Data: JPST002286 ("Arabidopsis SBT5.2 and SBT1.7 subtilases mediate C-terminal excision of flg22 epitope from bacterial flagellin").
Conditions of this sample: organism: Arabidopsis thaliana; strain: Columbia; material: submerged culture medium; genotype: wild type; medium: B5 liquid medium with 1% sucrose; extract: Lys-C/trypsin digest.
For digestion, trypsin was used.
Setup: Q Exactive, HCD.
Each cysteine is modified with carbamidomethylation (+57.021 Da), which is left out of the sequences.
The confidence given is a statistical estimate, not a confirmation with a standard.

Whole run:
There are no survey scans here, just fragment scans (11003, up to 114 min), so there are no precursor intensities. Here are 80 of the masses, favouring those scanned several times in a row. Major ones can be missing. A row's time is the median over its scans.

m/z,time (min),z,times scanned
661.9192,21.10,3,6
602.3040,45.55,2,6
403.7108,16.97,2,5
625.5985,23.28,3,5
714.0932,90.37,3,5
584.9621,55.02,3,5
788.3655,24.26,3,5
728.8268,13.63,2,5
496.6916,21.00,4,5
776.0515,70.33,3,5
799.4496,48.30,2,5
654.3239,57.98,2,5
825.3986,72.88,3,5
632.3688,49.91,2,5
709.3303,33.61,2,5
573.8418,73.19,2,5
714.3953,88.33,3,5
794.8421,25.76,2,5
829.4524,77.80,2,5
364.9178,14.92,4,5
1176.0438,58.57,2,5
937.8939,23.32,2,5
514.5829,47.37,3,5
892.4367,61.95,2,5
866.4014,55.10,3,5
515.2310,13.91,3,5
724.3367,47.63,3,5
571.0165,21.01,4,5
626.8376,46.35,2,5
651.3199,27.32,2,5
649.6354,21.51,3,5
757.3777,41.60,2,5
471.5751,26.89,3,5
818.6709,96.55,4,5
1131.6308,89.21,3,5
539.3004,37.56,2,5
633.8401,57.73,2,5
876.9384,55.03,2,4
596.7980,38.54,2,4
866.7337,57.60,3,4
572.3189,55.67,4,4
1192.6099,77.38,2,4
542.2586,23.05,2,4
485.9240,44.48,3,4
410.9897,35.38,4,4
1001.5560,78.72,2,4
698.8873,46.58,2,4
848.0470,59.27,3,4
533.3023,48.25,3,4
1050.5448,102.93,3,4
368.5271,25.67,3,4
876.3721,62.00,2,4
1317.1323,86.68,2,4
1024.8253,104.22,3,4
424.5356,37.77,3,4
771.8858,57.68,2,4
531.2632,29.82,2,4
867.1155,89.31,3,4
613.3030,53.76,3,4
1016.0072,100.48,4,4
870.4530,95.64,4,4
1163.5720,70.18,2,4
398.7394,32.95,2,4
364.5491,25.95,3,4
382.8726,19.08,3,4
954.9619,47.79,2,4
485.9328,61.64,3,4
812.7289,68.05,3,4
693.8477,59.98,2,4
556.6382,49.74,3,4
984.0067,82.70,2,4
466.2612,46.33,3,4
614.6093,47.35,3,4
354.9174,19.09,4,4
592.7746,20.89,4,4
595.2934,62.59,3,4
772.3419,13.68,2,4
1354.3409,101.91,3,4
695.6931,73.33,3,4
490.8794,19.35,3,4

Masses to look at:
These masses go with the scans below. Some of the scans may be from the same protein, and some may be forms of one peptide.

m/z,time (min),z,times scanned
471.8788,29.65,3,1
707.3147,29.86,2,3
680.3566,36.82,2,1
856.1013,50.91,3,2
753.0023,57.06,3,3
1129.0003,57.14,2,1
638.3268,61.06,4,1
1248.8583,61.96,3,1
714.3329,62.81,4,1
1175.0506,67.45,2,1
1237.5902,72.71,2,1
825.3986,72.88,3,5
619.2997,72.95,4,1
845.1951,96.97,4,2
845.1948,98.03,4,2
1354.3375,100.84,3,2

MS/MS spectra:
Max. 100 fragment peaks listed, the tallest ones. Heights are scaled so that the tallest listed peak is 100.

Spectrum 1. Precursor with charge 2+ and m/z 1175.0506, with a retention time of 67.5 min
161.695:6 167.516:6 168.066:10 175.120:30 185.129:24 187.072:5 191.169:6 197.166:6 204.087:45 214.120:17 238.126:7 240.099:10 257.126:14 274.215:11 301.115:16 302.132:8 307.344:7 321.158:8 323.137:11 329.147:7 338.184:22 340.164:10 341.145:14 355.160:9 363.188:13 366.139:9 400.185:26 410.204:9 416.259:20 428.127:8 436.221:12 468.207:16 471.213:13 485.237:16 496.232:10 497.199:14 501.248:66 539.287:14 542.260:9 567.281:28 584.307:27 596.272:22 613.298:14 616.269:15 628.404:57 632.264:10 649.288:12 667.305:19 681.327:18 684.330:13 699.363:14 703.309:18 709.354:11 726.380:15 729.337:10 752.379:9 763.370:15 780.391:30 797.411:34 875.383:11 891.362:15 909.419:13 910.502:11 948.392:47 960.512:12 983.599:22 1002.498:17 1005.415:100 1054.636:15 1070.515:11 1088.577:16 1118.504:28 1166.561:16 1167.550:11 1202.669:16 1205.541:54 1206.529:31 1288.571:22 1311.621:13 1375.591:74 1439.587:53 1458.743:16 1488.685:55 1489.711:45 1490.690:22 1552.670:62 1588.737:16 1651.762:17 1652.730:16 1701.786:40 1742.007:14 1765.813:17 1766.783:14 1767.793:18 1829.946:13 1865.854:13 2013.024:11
Candidate: AIADNVNVLSM(ox)SLGGGMSDYYR, high
From: Subtilisin-like protease SBT1.7 (SBT1.7, O65351, Arabidopsis thaliana)
Interpreted peaks: y1 175.120 | y2 338.184 | y3 501.248 | y4 616.269 | y5 703.309 | y7 891.362 | y8 948.392 | y9 1005.415 | y10 1118.504 | y11 1205.541 | y13 1439.587 | y14 1552.670 | y15 1651.762 | y16 1765.813 | b2 185.129 | b5 485.237 | b6 584.307 | b8 797.411 | b9 910.502 | b15 1458.743 | y2-NH3 321.158 | y12-CH4SO 1288.571 | y14-CH4SO 1488.685 | b5-NH3 468.207 | b6-NH3 567.281 | b7-NH3 681.327 | b8-NH3 780.391 | internal ADN 301.115 | internal DNV 329.147 | internal ADNV 400.185

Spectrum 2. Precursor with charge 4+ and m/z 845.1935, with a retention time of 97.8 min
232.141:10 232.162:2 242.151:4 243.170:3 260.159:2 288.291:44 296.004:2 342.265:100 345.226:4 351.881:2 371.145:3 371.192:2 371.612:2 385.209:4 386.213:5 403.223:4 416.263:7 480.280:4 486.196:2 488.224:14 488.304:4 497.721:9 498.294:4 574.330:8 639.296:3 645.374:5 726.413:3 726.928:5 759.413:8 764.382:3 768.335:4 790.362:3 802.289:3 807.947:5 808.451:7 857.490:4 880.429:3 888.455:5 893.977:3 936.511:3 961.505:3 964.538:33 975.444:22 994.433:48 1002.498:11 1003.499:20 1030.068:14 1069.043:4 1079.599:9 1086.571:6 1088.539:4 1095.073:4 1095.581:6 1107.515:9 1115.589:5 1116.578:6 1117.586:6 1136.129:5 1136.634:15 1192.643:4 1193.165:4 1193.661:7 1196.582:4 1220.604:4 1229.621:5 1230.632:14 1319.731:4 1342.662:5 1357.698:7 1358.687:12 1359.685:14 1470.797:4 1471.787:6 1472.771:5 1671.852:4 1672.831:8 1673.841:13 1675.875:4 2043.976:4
Candidate: LSTSLRQERPLAVYVVDMVLLPEEMFGER, fairly high
From: Fasciclin-like arabinogalactan protein 13 (FLA13, Q9FFH6, Arabidopsis thaliana)
Interpreted peaks: y5 639.296 | y6 768.335 | y8 994.433 | y8 2+ 497.721 | y9 1107.515 | y10 1220.604 | b13 2+ 726.413 | b14 2+ 807.947 | b15 2+ 857.490 | b17 2+ 964.538 | b18 2+ 1030.068 | b19 2+ 1079.599 | b20 2+ 1136.129 | b4-H2O 371.192 | b7-NH3 2+ 385.209 | b14 2+ M+1 808.451

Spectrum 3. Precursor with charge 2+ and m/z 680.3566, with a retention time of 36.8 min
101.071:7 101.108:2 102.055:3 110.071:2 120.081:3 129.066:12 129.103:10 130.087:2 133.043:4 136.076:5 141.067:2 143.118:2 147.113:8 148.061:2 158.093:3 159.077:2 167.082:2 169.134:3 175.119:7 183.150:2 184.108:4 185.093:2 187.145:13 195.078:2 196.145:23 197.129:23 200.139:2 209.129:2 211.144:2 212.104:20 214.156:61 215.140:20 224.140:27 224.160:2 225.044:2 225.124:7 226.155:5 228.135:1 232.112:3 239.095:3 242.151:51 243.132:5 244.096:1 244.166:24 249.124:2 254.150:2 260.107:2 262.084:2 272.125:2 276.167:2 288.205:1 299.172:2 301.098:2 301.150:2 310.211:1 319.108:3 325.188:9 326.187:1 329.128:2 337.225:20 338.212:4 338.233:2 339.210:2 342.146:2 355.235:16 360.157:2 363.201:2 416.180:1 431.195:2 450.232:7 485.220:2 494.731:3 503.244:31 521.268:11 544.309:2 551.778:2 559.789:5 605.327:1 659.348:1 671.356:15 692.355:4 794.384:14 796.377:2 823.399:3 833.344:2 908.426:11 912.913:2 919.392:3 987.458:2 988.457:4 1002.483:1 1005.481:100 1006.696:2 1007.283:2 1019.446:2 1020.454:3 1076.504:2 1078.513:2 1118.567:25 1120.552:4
Candidate: QILPNLCASSTR, high
From: GDSL esterase/lipase At1g28670 (At1g28670, Q38894, Arabidopsis thaliana) (or a close relative)
Interpreted peaks: y1 175.119 | y2 276.167 | y3 363.201 | y4 450.232 | y5 521.268 | y7 794.384 | y8 908.426 | y9 1005.481 | y9 2+ 503.244 | y10 1118.567 | y10 2+ 559.789 | b2 242.151 | b3 355.235 | y1-NH3 158.093 | y9-NH3 988.457 | y9-NH3 2+ 494.731 | b2-H2O 224.140 | b2-NH3 225.124 | b3-H2O 337.225 | b3-NH3 338.212 | a1 101.071 | a2 214.156 | prec-H2O 2+ 671.356 | internal AS-H2O 141.067 | internal AS 159.077 | internal LP-CO 183.150 | internal PN-CO 184.108 | internal NL-CO 200.139 | internal LP 211.144 | internal PN 212.104 | internal NL 228.135 | internal CAS-H2O 301.098 | internal CAS 319.108 | internal LPN 325.188 | internal PNLC 485.220 | immonium C(cam) 133.043

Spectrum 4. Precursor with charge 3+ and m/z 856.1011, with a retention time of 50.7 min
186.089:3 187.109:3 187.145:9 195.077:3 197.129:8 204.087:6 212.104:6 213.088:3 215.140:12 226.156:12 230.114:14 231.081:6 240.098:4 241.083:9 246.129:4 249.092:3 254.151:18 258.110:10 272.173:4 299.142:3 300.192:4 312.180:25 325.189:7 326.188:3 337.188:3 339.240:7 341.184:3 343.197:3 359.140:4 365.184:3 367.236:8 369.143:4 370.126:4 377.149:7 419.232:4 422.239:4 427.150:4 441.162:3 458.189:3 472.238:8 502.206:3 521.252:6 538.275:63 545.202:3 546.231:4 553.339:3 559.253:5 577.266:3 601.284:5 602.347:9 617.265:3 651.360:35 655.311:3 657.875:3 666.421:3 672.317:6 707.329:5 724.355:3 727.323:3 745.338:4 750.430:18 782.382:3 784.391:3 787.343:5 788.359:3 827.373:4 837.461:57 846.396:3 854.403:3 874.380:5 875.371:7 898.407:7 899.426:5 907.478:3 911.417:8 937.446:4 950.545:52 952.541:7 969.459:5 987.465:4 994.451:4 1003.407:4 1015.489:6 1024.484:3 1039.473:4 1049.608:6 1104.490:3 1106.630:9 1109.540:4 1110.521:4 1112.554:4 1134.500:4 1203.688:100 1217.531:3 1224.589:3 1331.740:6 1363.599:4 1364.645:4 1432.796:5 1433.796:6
Candidate: LTQEEADSLM(ox)TQPGVISVLPEHR, high
From: Subtilisin-like protease SBT1.7 (SBT1.7, O65351, Arabidopsis thaliana)
Interpreted peaks: y2 312.180 | y4 538.275 | y5 651.360 | y5 2+ 326.188 | y6 750.430 | y7 837.461 | y7 2+ 419.232 | y8 950.545 | y9 1049.608 | y10 1106.630 | y11 1203.688 | y11 2+ 602.347 | y12 1331.740 | y13 1432.796 | y20 2+ 1112.554 | b2 215.140 | b3 343.197 | b4 472.238 | b5 601.284 | b6 672.317 | b7 787.343 | b8 874.380 | b9 987.465 | b10 1134.500 | b12 1363.599 | y4-NH3 521.252 | b2-H2O 197.129 | b3-H2O 325.189 | b9-H2O 969.459 | b11-H2O 1217.531 | a2 187.145 | internal SV 187.109 | internal TQ-H2O 212.104 | internal TQ 230.114 | internal M(ox)T-H2O 231.081 | internal QE-H2O 240.098 | internal M(ox)T 249.092 | internal PGV 254.151 | internal QE 258.110 | internal VIS 300.192 | internal M(ox)TQ-H2O 359.140 | internal PGVI 367.236 | internal M(ox)TQ 377.149 | internal QEEA 458.189 | internal PGVISV 553.339 | y13 M+1 1433.796

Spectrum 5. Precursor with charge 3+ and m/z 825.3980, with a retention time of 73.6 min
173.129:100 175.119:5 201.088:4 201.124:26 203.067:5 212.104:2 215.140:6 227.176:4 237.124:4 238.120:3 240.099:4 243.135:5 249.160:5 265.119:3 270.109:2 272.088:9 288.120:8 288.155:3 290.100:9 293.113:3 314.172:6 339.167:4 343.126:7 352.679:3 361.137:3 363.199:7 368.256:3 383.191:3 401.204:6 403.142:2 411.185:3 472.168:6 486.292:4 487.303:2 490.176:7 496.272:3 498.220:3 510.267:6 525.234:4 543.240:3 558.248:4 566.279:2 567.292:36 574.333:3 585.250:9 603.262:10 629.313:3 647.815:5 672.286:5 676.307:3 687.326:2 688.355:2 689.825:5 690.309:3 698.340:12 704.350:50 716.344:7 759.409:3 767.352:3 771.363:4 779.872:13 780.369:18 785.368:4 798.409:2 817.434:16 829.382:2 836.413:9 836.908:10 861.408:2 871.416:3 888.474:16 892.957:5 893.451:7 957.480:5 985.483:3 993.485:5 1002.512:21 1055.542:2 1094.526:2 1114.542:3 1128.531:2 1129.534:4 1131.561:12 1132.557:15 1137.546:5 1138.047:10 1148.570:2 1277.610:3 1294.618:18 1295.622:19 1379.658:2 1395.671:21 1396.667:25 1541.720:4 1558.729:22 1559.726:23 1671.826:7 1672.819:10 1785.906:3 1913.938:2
Candidate: SISDSAELLYTYENAIHGFSTR, high
From: Subtilisin-like protease SBT1.7 (SBT1.7, O65351, Arabidopsis thaliana)
Interpreted peaks: y1 175.119 | y3 363.199 | y4 510.267 | y5 567.292 | y6 704.350 | y6 2+ 352.679 | y7 817.434 | y8 888.474 | y9 1002.512 | y10 1131.561 | y10 2+ 566.279 | y11 1294.618 | y11 2+ 647.815 | y12 1395.671 | y12 2+ 698.340 | y13 1558.729 | y13 2+ 779.872 | y14 1671.826 | y14 2+ 836.413 | y15 2+ 892.957 | y16 1913.938 | y16 2+ 957.480 | y20 2+ 1137.546 | b2 201.124 | b3 288.155 | y6-NH3 687.326 | y9-NH3 985.483 | y10-NH3 1114.542 | y11-NH3 1277.610 | y12-NH3 2+ 689.825 | y13-NH3 1541.720 | y13-NH3 2+ 771.363 | y20-H2O 2+ 1128.531 | b6-H2O 543.240 | b7-H2O 672.286 | b8-H2O 785.368 | a2 173.129 | internal AE 201.088 | internal SD 203.067 | internal EL-CO 215.140 | internal LL 227.176 | internal YT-CO 237.124 | internal EL 243.135 | internal YT 265.119 | internal SAE-H2O 270.109 | internal SDS-H2O 272.088 | internal SAE 288.120 | internal SDS 290.100 | internal YE 293.113 | internal AEL 314.172 | internal SDSA 361.137 | internal SAEL 401.204 | y13 2+ M+1 780.369 | y14 2+ M+1 836.908 | y15 2+ M+1 893.451 | y10 M+1 1132.557 | y20 2+ M+1 1138.047 | y11 M+1 1295.622 | y12 M+1 1396.667 | y13 M+1 1559.726 | y14 M+1 1672.819

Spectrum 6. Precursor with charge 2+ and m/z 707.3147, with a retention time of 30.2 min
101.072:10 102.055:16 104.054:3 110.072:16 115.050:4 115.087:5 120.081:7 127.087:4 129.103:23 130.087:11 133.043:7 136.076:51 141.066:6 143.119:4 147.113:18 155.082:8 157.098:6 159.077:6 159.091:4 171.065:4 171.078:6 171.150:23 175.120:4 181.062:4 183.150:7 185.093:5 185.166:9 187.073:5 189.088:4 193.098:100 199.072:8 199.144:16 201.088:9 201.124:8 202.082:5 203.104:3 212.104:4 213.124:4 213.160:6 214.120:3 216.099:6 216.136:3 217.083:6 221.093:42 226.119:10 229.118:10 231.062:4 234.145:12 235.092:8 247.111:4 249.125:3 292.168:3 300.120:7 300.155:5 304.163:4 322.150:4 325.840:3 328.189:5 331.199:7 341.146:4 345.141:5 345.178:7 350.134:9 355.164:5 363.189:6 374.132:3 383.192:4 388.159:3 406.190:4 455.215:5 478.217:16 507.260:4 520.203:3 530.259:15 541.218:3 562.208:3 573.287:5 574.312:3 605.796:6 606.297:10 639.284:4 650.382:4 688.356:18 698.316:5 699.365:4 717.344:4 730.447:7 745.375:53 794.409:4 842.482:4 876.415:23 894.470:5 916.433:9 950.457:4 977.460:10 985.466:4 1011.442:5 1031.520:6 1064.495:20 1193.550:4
Candidate: GYESTMGPIDESK, high
From: Subtilisin-like protease SBT1.7 (SBT1.7, O65351, Arabidopsis thaliana)
Interpreted peaks: y1 147.113 | y2 234.145 | y3 363.189 | y4 478.217 | y6 688.356 | y7 745.375 | y8 876.415 | y9 977.460 | y10 1064.495 | y11 1193.550 | b2 221.093 | b3 350.134 | y1-H2O 129.103 | y1-NH3 130.087 | y2-H2O 216.136 | y3-H2O 345.178 | y5-H2O 573.287 | b5-H2O 520.203 | a2 193.098 | prec-H2O 2+ 698.316 | internal GP-CO 127.087 | internal GP 155.082 | internal ST-H2O 171.078 | internal ST 189.088 | internal ES-H2O 199.072 | internal ID-CO 201.124 | internal ES 217.083 | internal ID 229.118 | internal GPID 383.192 | internal PIDE 455.215 | immonium E 102.055 | immonium M 104.054 | immonium Y 136.076

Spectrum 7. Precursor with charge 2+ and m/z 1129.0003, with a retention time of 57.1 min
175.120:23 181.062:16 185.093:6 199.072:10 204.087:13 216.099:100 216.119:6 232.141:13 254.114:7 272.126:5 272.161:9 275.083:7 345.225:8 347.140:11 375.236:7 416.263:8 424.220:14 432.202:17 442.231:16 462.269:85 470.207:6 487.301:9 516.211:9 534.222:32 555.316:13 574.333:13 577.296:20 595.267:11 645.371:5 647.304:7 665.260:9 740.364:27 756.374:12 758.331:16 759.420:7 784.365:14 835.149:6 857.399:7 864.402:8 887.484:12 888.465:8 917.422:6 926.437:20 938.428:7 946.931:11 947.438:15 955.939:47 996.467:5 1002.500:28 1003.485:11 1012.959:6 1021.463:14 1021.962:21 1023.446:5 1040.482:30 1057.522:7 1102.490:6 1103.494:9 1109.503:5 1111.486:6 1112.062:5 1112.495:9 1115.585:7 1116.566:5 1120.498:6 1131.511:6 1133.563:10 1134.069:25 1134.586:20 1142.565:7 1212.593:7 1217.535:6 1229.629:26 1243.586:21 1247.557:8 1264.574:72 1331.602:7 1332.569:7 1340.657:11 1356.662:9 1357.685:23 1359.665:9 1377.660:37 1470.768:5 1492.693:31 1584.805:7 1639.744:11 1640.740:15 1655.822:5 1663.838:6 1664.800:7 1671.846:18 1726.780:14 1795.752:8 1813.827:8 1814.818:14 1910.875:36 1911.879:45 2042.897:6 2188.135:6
Candidate: SQMPSSFDLHSNWYDSSLR, high
From: Subtilisin-like protease SBT1.7 (SBT1.7, O65351, Arabidopsis thaliana)
Interpreted peaks: y1 175.120 | y3 375.236 | y4 462.269 | y5 577.296 | y6 740.364 | y7 926.437 | y8 1040.482 | y10 1264.574 | y11 1377.660 | y12 1492.693 | y13 1639.744 | y14 1726.780 | y15 1813.827 | y16 1910.875 | y16 2+ 955.939 | y17 2+ 1021.463 | b2 216.099 | b3 347.140 | b11 1217.535 | b15 1795.752 | y9-H2O 1109.503 | y10-NH3 1247.557 | y16-H2O 2+ 946.931 | b2-NH3 199.072 | b10-H2O 1112.495 | prec-NH3 2+ 1120.498 | internal PS 185.093 | internal PSS-H2O 254.114 | internal PSS 272.126 | internal PSSFD 534.222 | internal PSSFDL 647.304 | y16-H2O 2+ M+1 947.438 | y17 2+ M+1 1021.962 | y13 M+1 1640.740 | y15 M+1 1814.818 | y16 M+1 1911.879

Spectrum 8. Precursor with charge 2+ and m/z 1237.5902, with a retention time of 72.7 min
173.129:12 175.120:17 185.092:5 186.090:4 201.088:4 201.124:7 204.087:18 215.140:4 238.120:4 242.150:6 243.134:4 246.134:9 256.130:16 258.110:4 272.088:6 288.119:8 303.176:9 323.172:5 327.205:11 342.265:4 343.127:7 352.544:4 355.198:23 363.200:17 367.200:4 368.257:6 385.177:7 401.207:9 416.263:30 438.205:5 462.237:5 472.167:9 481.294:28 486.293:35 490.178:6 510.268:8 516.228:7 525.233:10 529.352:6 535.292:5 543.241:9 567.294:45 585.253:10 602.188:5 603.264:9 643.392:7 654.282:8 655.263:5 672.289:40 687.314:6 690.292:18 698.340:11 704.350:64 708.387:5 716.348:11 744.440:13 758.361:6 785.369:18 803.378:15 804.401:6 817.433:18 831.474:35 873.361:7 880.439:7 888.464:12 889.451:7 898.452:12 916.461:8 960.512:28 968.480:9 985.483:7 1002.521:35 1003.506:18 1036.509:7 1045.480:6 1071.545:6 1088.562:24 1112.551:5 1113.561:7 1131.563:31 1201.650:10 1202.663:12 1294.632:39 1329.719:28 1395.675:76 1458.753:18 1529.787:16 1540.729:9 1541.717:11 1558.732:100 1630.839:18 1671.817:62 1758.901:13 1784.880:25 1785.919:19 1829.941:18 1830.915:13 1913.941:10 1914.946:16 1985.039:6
Same neutral mass as scan 5, at another charge. Shared peaks include that scan's y9, y10, y11, y12, y12 2+, y13, y14 and y16.
Candidate: SISDSAELLYTYENAIHGFSTR, high
From: Subtilisin-like protease SBT1.7 (SBT1.7, O65351, Arabidopsis thaliana)
Interpreted peaks: y1 175.120 | y3 363.200 | y4 510.268 | y5 567.294 | y6 704.350 | y7 817.433 | y8 888.464 | y9 1002.521 | y10 1131.563 | y11 1294.632 | y12 1395.675 | y12 2+ 698.340 | y13 1558.732 | y14 1671.817 | y15 1784.880 | y16 1913.941 | y18 2+ 1036.509 | b2 201.124 | b7 690.292 | b8 803.378 | b9 916.461 | y6-NH3 687.314 | y9-NH3 985.483 | y10-H2O 1113.561 | y13-H2O 1540.729 | y13-NH3 1541.717 | b4-H2O 385.177 | b6-H2O 543.241 | b7-H2O 672.289 | b8-H2O 785.369 | b9-H2O 898.452 | a2 173.129 | internal NA 186.090 | internal AE 201.088 | internal EL-CO 215.140 | internal EL 243.134 | internal SAE 288.119 | internal SAEL 401.207 | y16 M+1 1914.946

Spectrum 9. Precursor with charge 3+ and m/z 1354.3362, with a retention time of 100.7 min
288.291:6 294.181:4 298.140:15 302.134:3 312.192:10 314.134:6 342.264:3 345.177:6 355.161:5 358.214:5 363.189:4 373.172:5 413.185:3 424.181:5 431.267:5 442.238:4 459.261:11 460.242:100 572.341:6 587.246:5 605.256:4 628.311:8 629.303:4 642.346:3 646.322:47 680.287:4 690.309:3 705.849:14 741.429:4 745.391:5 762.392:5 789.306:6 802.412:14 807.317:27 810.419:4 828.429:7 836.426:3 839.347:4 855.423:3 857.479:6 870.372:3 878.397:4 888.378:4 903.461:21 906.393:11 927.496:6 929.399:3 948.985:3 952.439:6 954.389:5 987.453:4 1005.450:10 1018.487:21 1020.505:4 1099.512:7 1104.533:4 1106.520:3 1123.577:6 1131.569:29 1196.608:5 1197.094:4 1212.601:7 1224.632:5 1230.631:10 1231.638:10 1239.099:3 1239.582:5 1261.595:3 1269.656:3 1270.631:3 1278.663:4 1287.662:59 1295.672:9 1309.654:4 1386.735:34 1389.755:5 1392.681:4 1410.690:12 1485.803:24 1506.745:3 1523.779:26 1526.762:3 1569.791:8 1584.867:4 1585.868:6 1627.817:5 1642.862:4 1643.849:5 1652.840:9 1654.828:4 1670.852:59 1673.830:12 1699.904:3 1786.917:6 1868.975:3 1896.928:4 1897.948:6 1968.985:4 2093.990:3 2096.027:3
Candidate: TPLFLGLDEHTADLFPEAGSYSDVVVGVLDTGVWPESK, high
From: Subtilisin-like protease SBT1.7 (SBT1.7, O65351, Arabidopsis thaliana)
Interpreted peaks: y3 363.189 | y4 460.242 | y5 646.322 | y6 745.391 | y7 802.412 | y8 903.461 | y9 1018.487 | y10 1131.569 | y11 1230.631 | y12 1287.662 | y13 1386.735 | y14 1485.803 | y15 1584.867 | y16 1699.904 | y17 1786.917 | b3 312.192 | b4 459.261 | b5 572.341 | b8 857.479 | b10 1123.577 | b11 1224.632 | b12 1295.672 | b13 1410.690 | b13 2+ 705.849 | b14 1523.779 | b14 2+ 762.392 | b15 1670.852 | b17 1896.928 | b17 2+ 948.985 | b23 2+ 1239.099 | y3-H2O 345.177 | y4-H2O 442.238 | y5-H2O 628.311 | y5-NH3 629.303 | y12-H2O 1269.656 | y12-NH3 1270.631 | b3-H2O 294.181 | b13-H2O 1392.681 | b15-H2O 1652.840 | a4 431.267 | a15 1642.862 | internal PEA 298.140 | internal SDV 302.134 | internal PES 314.134 | internal PEAG 355.161 | internal PLF 358.214 | internal DTGV 373.172 | internal WPE 413.185 | internal PEAGSY 605.256 | y11 M+1 1231.638 | y15 M+1 1585.868

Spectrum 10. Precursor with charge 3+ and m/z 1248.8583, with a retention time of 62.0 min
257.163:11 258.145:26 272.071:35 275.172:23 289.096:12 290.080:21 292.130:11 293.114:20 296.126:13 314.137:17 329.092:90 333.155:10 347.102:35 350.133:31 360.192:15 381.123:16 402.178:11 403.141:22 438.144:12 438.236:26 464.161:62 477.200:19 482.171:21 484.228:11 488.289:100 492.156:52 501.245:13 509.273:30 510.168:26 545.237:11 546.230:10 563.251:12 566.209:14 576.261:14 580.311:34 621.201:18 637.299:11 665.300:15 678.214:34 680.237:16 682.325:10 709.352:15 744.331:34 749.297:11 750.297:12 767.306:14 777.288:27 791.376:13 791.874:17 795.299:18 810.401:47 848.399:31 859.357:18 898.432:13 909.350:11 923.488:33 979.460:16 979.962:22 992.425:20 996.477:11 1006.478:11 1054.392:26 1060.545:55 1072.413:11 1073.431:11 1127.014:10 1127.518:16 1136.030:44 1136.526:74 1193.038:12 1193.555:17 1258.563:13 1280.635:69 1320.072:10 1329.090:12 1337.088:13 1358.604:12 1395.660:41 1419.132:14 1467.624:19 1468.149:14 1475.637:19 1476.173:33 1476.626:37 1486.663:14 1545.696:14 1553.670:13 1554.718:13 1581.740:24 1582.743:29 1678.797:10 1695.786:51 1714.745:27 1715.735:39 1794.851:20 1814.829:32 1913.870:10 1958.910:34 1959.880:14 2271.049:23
Candidate: ECGYEGVNYCQNPSEYVNWDGYHLTEAAYQK, high
From: GDSL esterase/lipase At1g28670 (At1g28670, Q38894, Arabidopsis thaliana)
Interpreted peaks: y2 275.172 | y3 438.236 | y4 509.273 | y5 580.311 | y6 709.352 | y7 810.401 | y8 923.488 | y9 1060.545 | y11 1280.635 | y12 1395.660 | y13 1581.740 | y13 2+ 791.376 | y14 1695.786 | y14 2+ 848.399 | y15 1794.851 | y16 2+ 979.460 | y19 2271.049 | y19 2+ 1136.030 | y20 2+ 1193.038 | y22 2+ 1337.088 | y24 2+ 1475.637 | y26 2+ 1553.670 | b2 290.080 | b3 347.102 | b4 510.168 | b7 795.299 | b8 909.350 | b9 1072.413 | y2-H2O 257.163 | y2-NH3 258.145 | y19-H2O 2+ 1127.014 | y19-NH3 2+ 1127.518 | b2-H2O 272.071 | b3-H2O 329.092 | b4-H2O 492.156 | b5-H2O 621.201 | b6-H2O 678.214 | b7-H2O 777.288 | b9-H2O 1054.392 | a4 482.171 | a7 767.306 | internal CQ 289.096 | internal YQ 292.130 | internal YE 293.114 | internal PSE-H2O 296.126 | internal PSE 314.137 | internal GYE 350.133 | internal CGY 381.123 | internal CQN 403.141 | internal NYC 438.144 | internal PSEY 477.200 | internal NYCQ 566.209 | y13 2+ M+1 791.874 | y16 2+ M+1 979.962 | y19 2+ M+1 1136.526 | y13 M+1 1582.743

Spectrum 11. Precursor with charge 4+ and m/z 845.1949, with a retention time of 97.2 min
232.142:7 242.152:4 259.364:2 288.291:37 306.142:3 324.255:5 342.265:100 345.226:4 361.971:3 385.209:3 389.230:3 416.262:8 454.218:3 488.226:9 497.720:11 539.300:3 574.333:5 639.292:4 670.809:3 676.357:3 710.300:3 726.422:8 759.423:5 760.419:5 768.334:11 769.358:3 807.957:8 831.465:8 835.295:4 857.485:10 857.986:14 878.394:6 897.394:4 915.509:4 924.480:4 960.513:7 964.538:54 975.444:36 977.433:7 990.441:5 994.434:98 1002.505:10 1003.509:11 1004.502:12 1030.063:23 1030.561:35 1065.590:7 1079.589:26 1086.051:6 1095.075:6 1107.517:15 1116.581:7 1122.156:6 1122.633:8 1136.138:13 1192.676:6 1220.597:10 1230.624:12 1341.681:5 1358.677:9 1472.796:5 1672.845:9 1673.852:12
The same precursor as scan 2. Recurring here: that scan's b19 2+, b20 2+, y5, y6, y8, y8 2+, y9 and y10.
Candidate: LSTSLRQERPLAVYVVDMVLLPEEMFGER, fairly high
From: Fasciclin-like arabinogalactan protein 13 (FLA13, Q9FFH6, Arabidopsis thaliana)
Interpreted peaks: y5 639.292 | y6 768.334 | y7 897.394 | y8 994.434 | y8 2+ 497.720 | y9 1107.517 | y10 1220.597 | b13 2+ 726.422 | b14 2+ 807.957 | b15 2+ 857.485 | b17 2+ 964.538 | b18 2+ 1030.063 | b19 2+ 1079.589 | b20 2+ 1136.138 | b21 2+ 1192.676 | y17-H2O 2+ 1004.502 | b7-NH3 2+ 385.209 | b15 2+ M+1 857.986 | b18 2+ M+1 1030.561

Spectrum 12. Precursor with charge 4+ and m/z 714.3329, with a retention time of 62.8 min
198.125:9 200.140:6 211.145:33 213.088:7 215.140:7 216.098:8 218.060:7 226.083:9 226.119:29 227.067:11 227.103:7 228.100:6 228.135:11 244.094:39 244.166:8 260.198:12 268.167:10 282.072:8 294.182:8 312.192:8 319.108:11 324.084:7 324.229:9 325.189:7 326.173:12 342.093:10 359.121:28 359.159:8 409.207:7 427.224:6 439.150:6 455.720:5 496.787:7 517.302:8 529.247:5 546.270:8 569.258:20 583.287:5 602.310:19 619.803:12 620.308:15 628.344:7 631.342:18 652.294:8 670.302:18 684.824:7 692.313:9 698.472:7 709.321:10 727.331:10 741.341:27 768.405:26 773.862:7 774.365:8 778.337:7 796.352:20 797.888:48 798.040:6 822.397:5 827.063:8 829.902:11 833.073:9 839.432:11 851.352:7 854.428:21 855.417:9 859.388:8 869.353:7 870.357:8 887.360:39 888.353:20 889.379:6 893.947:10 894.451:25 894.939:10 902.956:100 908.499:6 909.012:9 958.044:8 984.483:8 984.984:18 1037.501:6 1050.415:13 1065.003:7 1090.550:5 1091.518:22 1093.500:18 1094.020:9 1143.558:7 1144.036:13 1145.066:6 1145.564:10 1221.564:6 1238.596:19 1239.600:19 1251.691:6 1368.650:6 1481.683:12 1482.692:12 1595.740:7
Candidate: DQDPLTGCYPLLNEFGEHHNEQLK, high
From: GDSL esterase/lipase At1g28670 (At1g28670, Q38894, Arabidopsis thaliana)
Interpreted peaks: y2 260.198 | y4 517.302 | y5 631.342 | y6 768.405 | y9 1091.518 | y9 2+ 546.270 | y10 1238.596 | y10 2+ 619.803 | y12 1481.683 | y12 2+ 741.341 | y13 2+ 797.888 | y14 2+ 854.428 | y15 2+ 902.956 | y15 3+ 602.310 | y16 2+ 984.483 | b2 244.094 | b3 359.121 | b5 569.258 | b6 670.302 | b7 727.331 | b8 887.360 | b9 1050.415 | y10-NH3 1221.564 | y15-H2O 2+ 893.947 | y15-NH3 2+ 894.451 | y21-H2O 2+ 1239.600 | b2-H2O 226.083 | b2-NH3 227.067 | b3-NH3 342.093 | b4-NH3 439.150 | b6-H2O 652.294 | b7-H2O 709.321 | b8-H2O 869.353 | a2 216.098 | internal LN-CO 200.140 | internal PL 211.145 | internal DP 213.088 | internal LT 215.140 | internal GC 218.060 | internal LN 228.135 | internal PLT-H2O 294.182 | internal PLT 312.192 | internal TGC 319.108 | internal PLL 324.229 | internal DPL 326.173 | internal PLTGC 529.247 | internal PLTGCY 692.313 | y10 2+ M+1 620.308 | b8-H2O M+1 870.357 | y16 2+ M+1 984.984 | y12 M+1 1482.692

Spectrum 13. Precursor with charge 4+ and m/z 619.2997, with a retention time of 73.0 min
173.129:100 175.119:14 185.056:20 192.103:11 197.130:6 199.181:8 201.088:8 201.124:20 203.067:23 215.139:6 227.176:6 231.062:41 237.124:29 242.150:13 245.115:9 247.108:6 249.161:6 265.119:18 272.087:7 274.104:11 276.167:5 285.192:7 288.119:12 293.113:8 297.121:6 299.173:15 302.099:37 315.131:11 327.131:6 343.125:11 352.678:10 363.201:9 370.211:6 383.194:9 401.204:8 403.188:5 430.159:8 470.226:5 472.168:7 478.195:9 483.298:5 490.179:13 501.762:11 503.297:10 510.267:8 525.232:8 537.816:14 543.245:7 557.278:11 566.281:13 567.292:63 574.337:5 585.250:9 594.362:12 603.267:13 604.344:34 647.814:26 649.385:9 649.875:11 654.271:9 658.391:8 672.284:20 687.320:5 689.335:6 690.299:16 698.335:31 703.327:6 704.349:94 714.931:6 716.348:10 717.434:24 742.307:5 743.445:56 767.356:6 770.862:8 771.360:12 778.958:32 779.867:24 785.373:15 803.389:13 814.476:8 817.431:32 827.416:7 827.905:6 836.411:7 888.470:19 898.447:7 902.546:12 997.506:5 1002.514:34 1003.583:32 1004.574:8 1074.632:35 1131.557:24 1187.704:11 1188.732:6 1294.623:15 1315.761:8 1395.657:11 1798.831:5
The same neutral mass as scan 5, at another charge. Recurring here: that scan's y10, y10 2+, y11, y11 2+, y12, y12 2+, y13 2+ and y14 2+.
Candidate: SISDSAELLYTYENAIHGFSTR, high
From: Subtilisin-like protease SBT1.7 (SBT1.7, O65351, Arabidopsis thaliana)
Interpreted peaks: y1 175.119 | y2 276.167 | y3 363.201 | y4 510.267 | y5 567.292 | y6 704.349 | y6 2+ 352.678 | y7 817.431 | y8 888.470 | y9 1002.514 | y9 2+ 501.762 | y10 1131.557 | y10 2+ 566.281 | y11 1294.623 | y11 2+ 647.814 | y12 1395.657 | y12 2+ 698.335 | y13 2+ 779.867 | y14 2+ 836.411 | b2 201.124 | b4 403.188 | b7 690.299 | b8 803.389 | y6-NH3 687.320 | y10-H2O 2+ 557.278 | y12-H2O 2+ 689.335 | y13-H2O 2+ 770.862 | y13-NH3 2+ 771.360 | y14-H2O 2+ 827.416 | y14-NH3 2+ 827.905 | b6-H2O 543.245 | b7-H2O 672.284 | b8-H2O 785.373 | b9-H2O 898.447 | a2 173.129 | internal SD-H2O 185.056 | internal LL-CO 199.181 | internal AE 201.088 | internal SD 203.067 | internal LL 227.176 | internal YT-CO 237.124 | internal YT-H2O 247.108 | internal YT 265.119 | internal DSA 274.104 | internal SAE 288.119 | internal YE 293.113 | internal ENA-H2O 297.121 | internal NAI 299.173 | internal ENA 315.131 | internal SAEL 401.204 | internal YENA 478.195

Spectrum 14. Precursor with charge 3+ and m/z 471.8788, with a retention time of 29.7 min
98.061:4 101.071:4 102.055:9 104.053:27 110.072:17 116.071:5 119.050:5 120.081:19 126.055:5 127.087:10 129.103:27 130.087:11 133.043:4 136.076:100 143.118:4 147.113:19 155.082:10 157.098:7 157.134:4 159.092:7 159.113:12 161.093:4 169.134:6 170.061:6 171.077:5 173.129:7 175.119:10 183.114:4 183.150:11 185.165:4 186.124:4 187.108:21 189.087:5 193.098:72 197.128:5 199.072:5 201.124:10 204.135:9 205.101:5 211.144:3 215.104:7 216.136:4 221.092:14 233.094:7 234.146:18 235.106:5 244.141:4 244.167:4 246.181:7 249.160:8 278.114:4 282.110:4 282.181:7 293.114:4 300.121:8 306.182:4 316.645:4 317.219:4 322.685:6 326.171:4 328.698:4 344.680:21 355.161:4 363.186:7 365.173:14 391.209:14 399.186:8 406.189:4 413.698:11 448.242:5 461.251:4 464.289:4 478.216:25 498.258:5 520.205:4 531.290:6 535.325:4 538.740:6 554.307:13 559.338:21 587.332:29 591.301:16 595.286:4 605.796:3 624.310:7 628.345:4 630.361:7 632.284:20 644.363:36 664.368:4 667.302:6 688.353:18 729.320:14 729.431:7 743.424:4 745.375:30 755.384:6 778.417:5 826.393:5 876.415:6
The same neutral mass as scan 6, in a different charge state. The peaks in common include that scan's b2, y1, y2, y3, y4, y6, y7 and y8.
Candidate: GYESTMGPIDESK, high
From: Subtilisin-like protease SBT1.7 (SBT1.7, O65351, Arabidopsis thaliana)
Interpreted peaks: y1 147.113 | y2 234.146 | y3 363.186 | y4 478.216 | y5 591.301 | y6 688.353 | y6 2+ 344.680 | y7 745.375 | y8 876.415 | b2 221.092 | y1-H2O 129.103 | y1-NH3 130.087 | y2-H2O 216.136 | b5-H2O 520.205 | a2 193.098 | internal PID 326.171 | immonium E 102.055 | immonium M 104.053 | immonium Y 136.076

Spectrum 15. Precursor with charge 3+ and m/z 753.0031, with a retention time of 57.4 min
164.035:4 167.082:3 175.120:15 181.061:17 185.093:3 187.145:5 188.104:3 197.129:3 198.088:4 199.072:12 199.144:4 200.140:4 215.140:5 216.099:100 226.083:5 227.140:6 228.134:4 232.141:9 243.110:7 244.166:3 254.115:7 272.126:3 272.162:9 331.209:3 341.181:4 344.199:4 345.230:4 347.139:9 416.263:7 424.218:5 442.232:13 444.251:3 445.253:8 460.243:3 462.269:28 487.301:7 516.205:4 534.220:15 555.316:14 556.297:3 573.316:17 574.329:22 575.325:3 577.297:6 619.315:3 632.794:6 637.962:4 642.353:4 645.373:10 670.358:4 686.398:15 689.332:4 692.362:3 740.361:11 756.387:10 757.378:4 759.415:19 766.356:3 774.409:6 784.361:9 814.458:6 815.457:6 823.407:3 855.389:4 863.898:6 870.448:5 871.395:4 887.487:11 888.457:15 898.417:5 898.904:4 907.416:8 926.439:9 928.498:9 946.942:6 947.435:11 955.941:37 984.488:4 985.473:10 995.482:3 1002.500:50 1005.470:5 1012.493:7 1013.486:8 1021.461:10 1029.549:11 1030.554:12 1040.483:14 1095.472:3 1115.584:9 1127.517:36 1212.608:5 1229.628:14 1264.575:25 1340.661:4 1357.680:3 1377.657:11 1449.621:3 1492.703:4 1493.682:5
The same neutral mass as scan 7, in a different charge state and at about the same time. Shared peaks include that scan's y5, y6, y7, y8, y10, y11, y16 2+ and y17 2+.
Candidate: SQMPSSFDLHSNWYDSSLR, high
From: Subtilisin-like protease SBT1.7 (SBT1.7, O65351, Arabidopsis thaliana)
Interpreted peaks: y1 175.120 | y4 462.269 | y5 577.297 | y6 740.361 | y7 926.439 | y8 1040.483 | y9 1127.517 | y10 1264.575 | y10 2+ 632.794 | y11 1377.657 | y11 2+ 689.332 | y14 2+ 863.898 | y15 2+ 907.416 | y16 2+ 955.941 | y17 2+ 1021.461 | b2 216.099 | b3 347.139 | y14-NH3 2+ 855.389 | y15-H2O 2+ 898.417 | y15-NH3 2+ 898.904 | y16-H2O 2+ 946.942 | y16-NH3 2+ 947.435 | b2-H2O 198.088 | b2-NH3 199.072 | a2 188.104 | internal PS-H2O 167.082 | internal PS 185.093 | internal PSS-H2O 254.115 | internal PSS 272.126 | internal PSSFD 534.220

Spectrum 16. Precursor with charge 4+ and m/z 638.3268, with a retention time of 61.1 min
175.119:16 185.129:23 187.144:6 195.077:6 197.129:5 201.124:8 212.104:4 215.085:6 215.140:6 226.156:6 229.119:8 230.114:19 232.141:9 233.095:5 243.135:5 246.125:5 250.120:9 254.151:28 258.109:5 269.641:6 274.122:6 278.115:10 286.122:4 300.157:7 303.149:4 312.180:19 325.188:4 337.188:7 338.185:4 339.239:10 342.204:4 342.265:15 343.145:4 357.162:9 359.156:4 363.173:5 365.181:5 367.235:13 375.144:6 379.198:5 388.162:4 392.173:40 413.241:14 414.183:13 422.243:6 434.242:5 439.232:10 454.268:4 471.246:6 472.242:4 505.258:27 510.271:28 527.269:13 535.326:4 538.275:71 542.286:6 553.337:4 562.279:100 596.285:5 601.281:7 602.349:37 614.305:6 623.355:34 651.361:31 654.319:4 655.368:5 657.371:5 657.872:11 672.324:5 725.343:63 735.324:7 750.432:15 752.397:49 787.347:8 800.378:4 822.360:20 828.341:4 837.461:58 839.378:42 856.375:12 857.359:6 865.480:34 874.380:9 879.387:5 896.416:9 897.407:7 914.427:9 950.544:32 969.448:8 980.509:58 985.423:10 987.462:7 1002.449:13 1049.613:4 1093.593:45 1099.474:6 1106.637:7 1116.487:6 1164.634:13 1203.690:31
Against scan 4, the neutral mass is about 16.00 Da lighter. Shared peaks include scan 4's y5, y6, y7, y8, y9, y10, y11 and y11 2+.
Candidate: LTQEEADSLMTQPGVISVLPEHR, high
From: Subtilisin-like protease SBT1.7 (SBT1.7, O65351, Arabidopsis thaliana)
Interpreted peaks: y1 175.119 | y2 312.180 | y4 538.275 | y4 2+ 269.641 | y5 651.361 | y6 750.432 | y7 837.461 | y8 950.544 | y9 1049.613 | y10 1106.637 | y11 1203.690 | y11 2+ 602.349 | b2 215.140 | b4 472.242 | b5 601.281 | b6 672.324 | b7 787.347 | b8 874.380 | b9 987.462 | y12-H2O 2+ 657.371 | b2-H2O 197.129 | b3-H2O 325.188 | b8-H2O 856.375 | b8-NH3 857.359 | b9-H2O 969.448 | a2 187.144 | internal PGV 254.151 | internal TQE 359.156 | internal PGVI 367.235 | internal PGVIS 454.268 | internal PGVISV 553.337
Likely co-fragmented peptide: GPMQLSWNYNYGLCGR (3+), giving y2 232.141 | b3 286.122 | y3 392.173 | b4 414.183 | y4 505.258 | b5 527.269 | y5 562.279 | y6 725.343 | b7 800.378 | b8 914.427 | y8 1002.449 | y9 1116.487

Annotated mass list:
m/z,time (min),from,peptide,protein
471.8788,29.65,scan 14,GYESTMGPIDESK,SBT1.7
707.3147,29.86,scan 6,GYESTMGPIDESK,SBT1.7
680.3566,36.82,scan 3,QILPNLCASSTR,At1g28670 (or a close relative)
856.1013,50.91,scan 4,LTQEEADSLM(ox)TQPGVISVLPEHR,SBT1.7
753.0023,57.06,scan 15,SQMPSSFDLHSNWYDSSLR,SBT1.7
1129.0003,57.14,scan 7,SQMPSSFDLHSNWYDSSLR,SBT1.7
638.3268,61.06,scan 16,LTQEEADSLMTQPGVISVLPEHR,SBT1.7
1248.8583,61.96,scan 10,ECGYEGVNYCQNPSEYVNWDGYHLTEAAYQK,At1g28670
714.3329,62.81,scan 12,DQDPLTGCYPLLNEFGEHHNEQLK,At1g28670
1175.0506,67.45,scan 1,AIADNVNVLSM(ox)SLGGGMSDYYR,SBT1.7
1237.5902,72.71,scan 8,SISDSAELLYTYENAIHGFSTR,SBT1.7
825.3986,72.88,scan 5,SISDSAELLYTYENAIHGFSTR,SBT1.7
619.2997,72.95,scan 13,SISDSAELLYTYENAIHGFSTR,SBT1.7
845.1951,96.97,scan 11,LSTSLRQERPLAVYVVDMVLLPEEMFGER,FLA13
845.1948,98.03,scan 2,LSTSLRQERPLAVYVVDMVLLPEEMFGER,FLA13
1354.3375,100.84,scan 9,TPLFLGLDEHTADLFPEAGSYSDVVVGVLDTGVWPESK,SBT1.7

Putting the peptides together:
- Scans 1, 4, 5, 6, 7, 8, 9, 13, 14, 15 and 16: 6 peptides of Subtilisin-like protease SBT1.7 (SBT1.7, O65351, Arabidopsis thaliana). These scans cover residues 39-102, 110-147, 189-201 and 270-291 of its 757 residues.
- Scans 3, 10 and 12: 3 peptides of GDSL esterase/lipase At1g28670 (At1g28670, Q38894, Arabidopsis thaliana). These scans cover residues 150-161, 246-269 and 327-357 of its 384 residues. 1 of the peptides could also come from a close relative.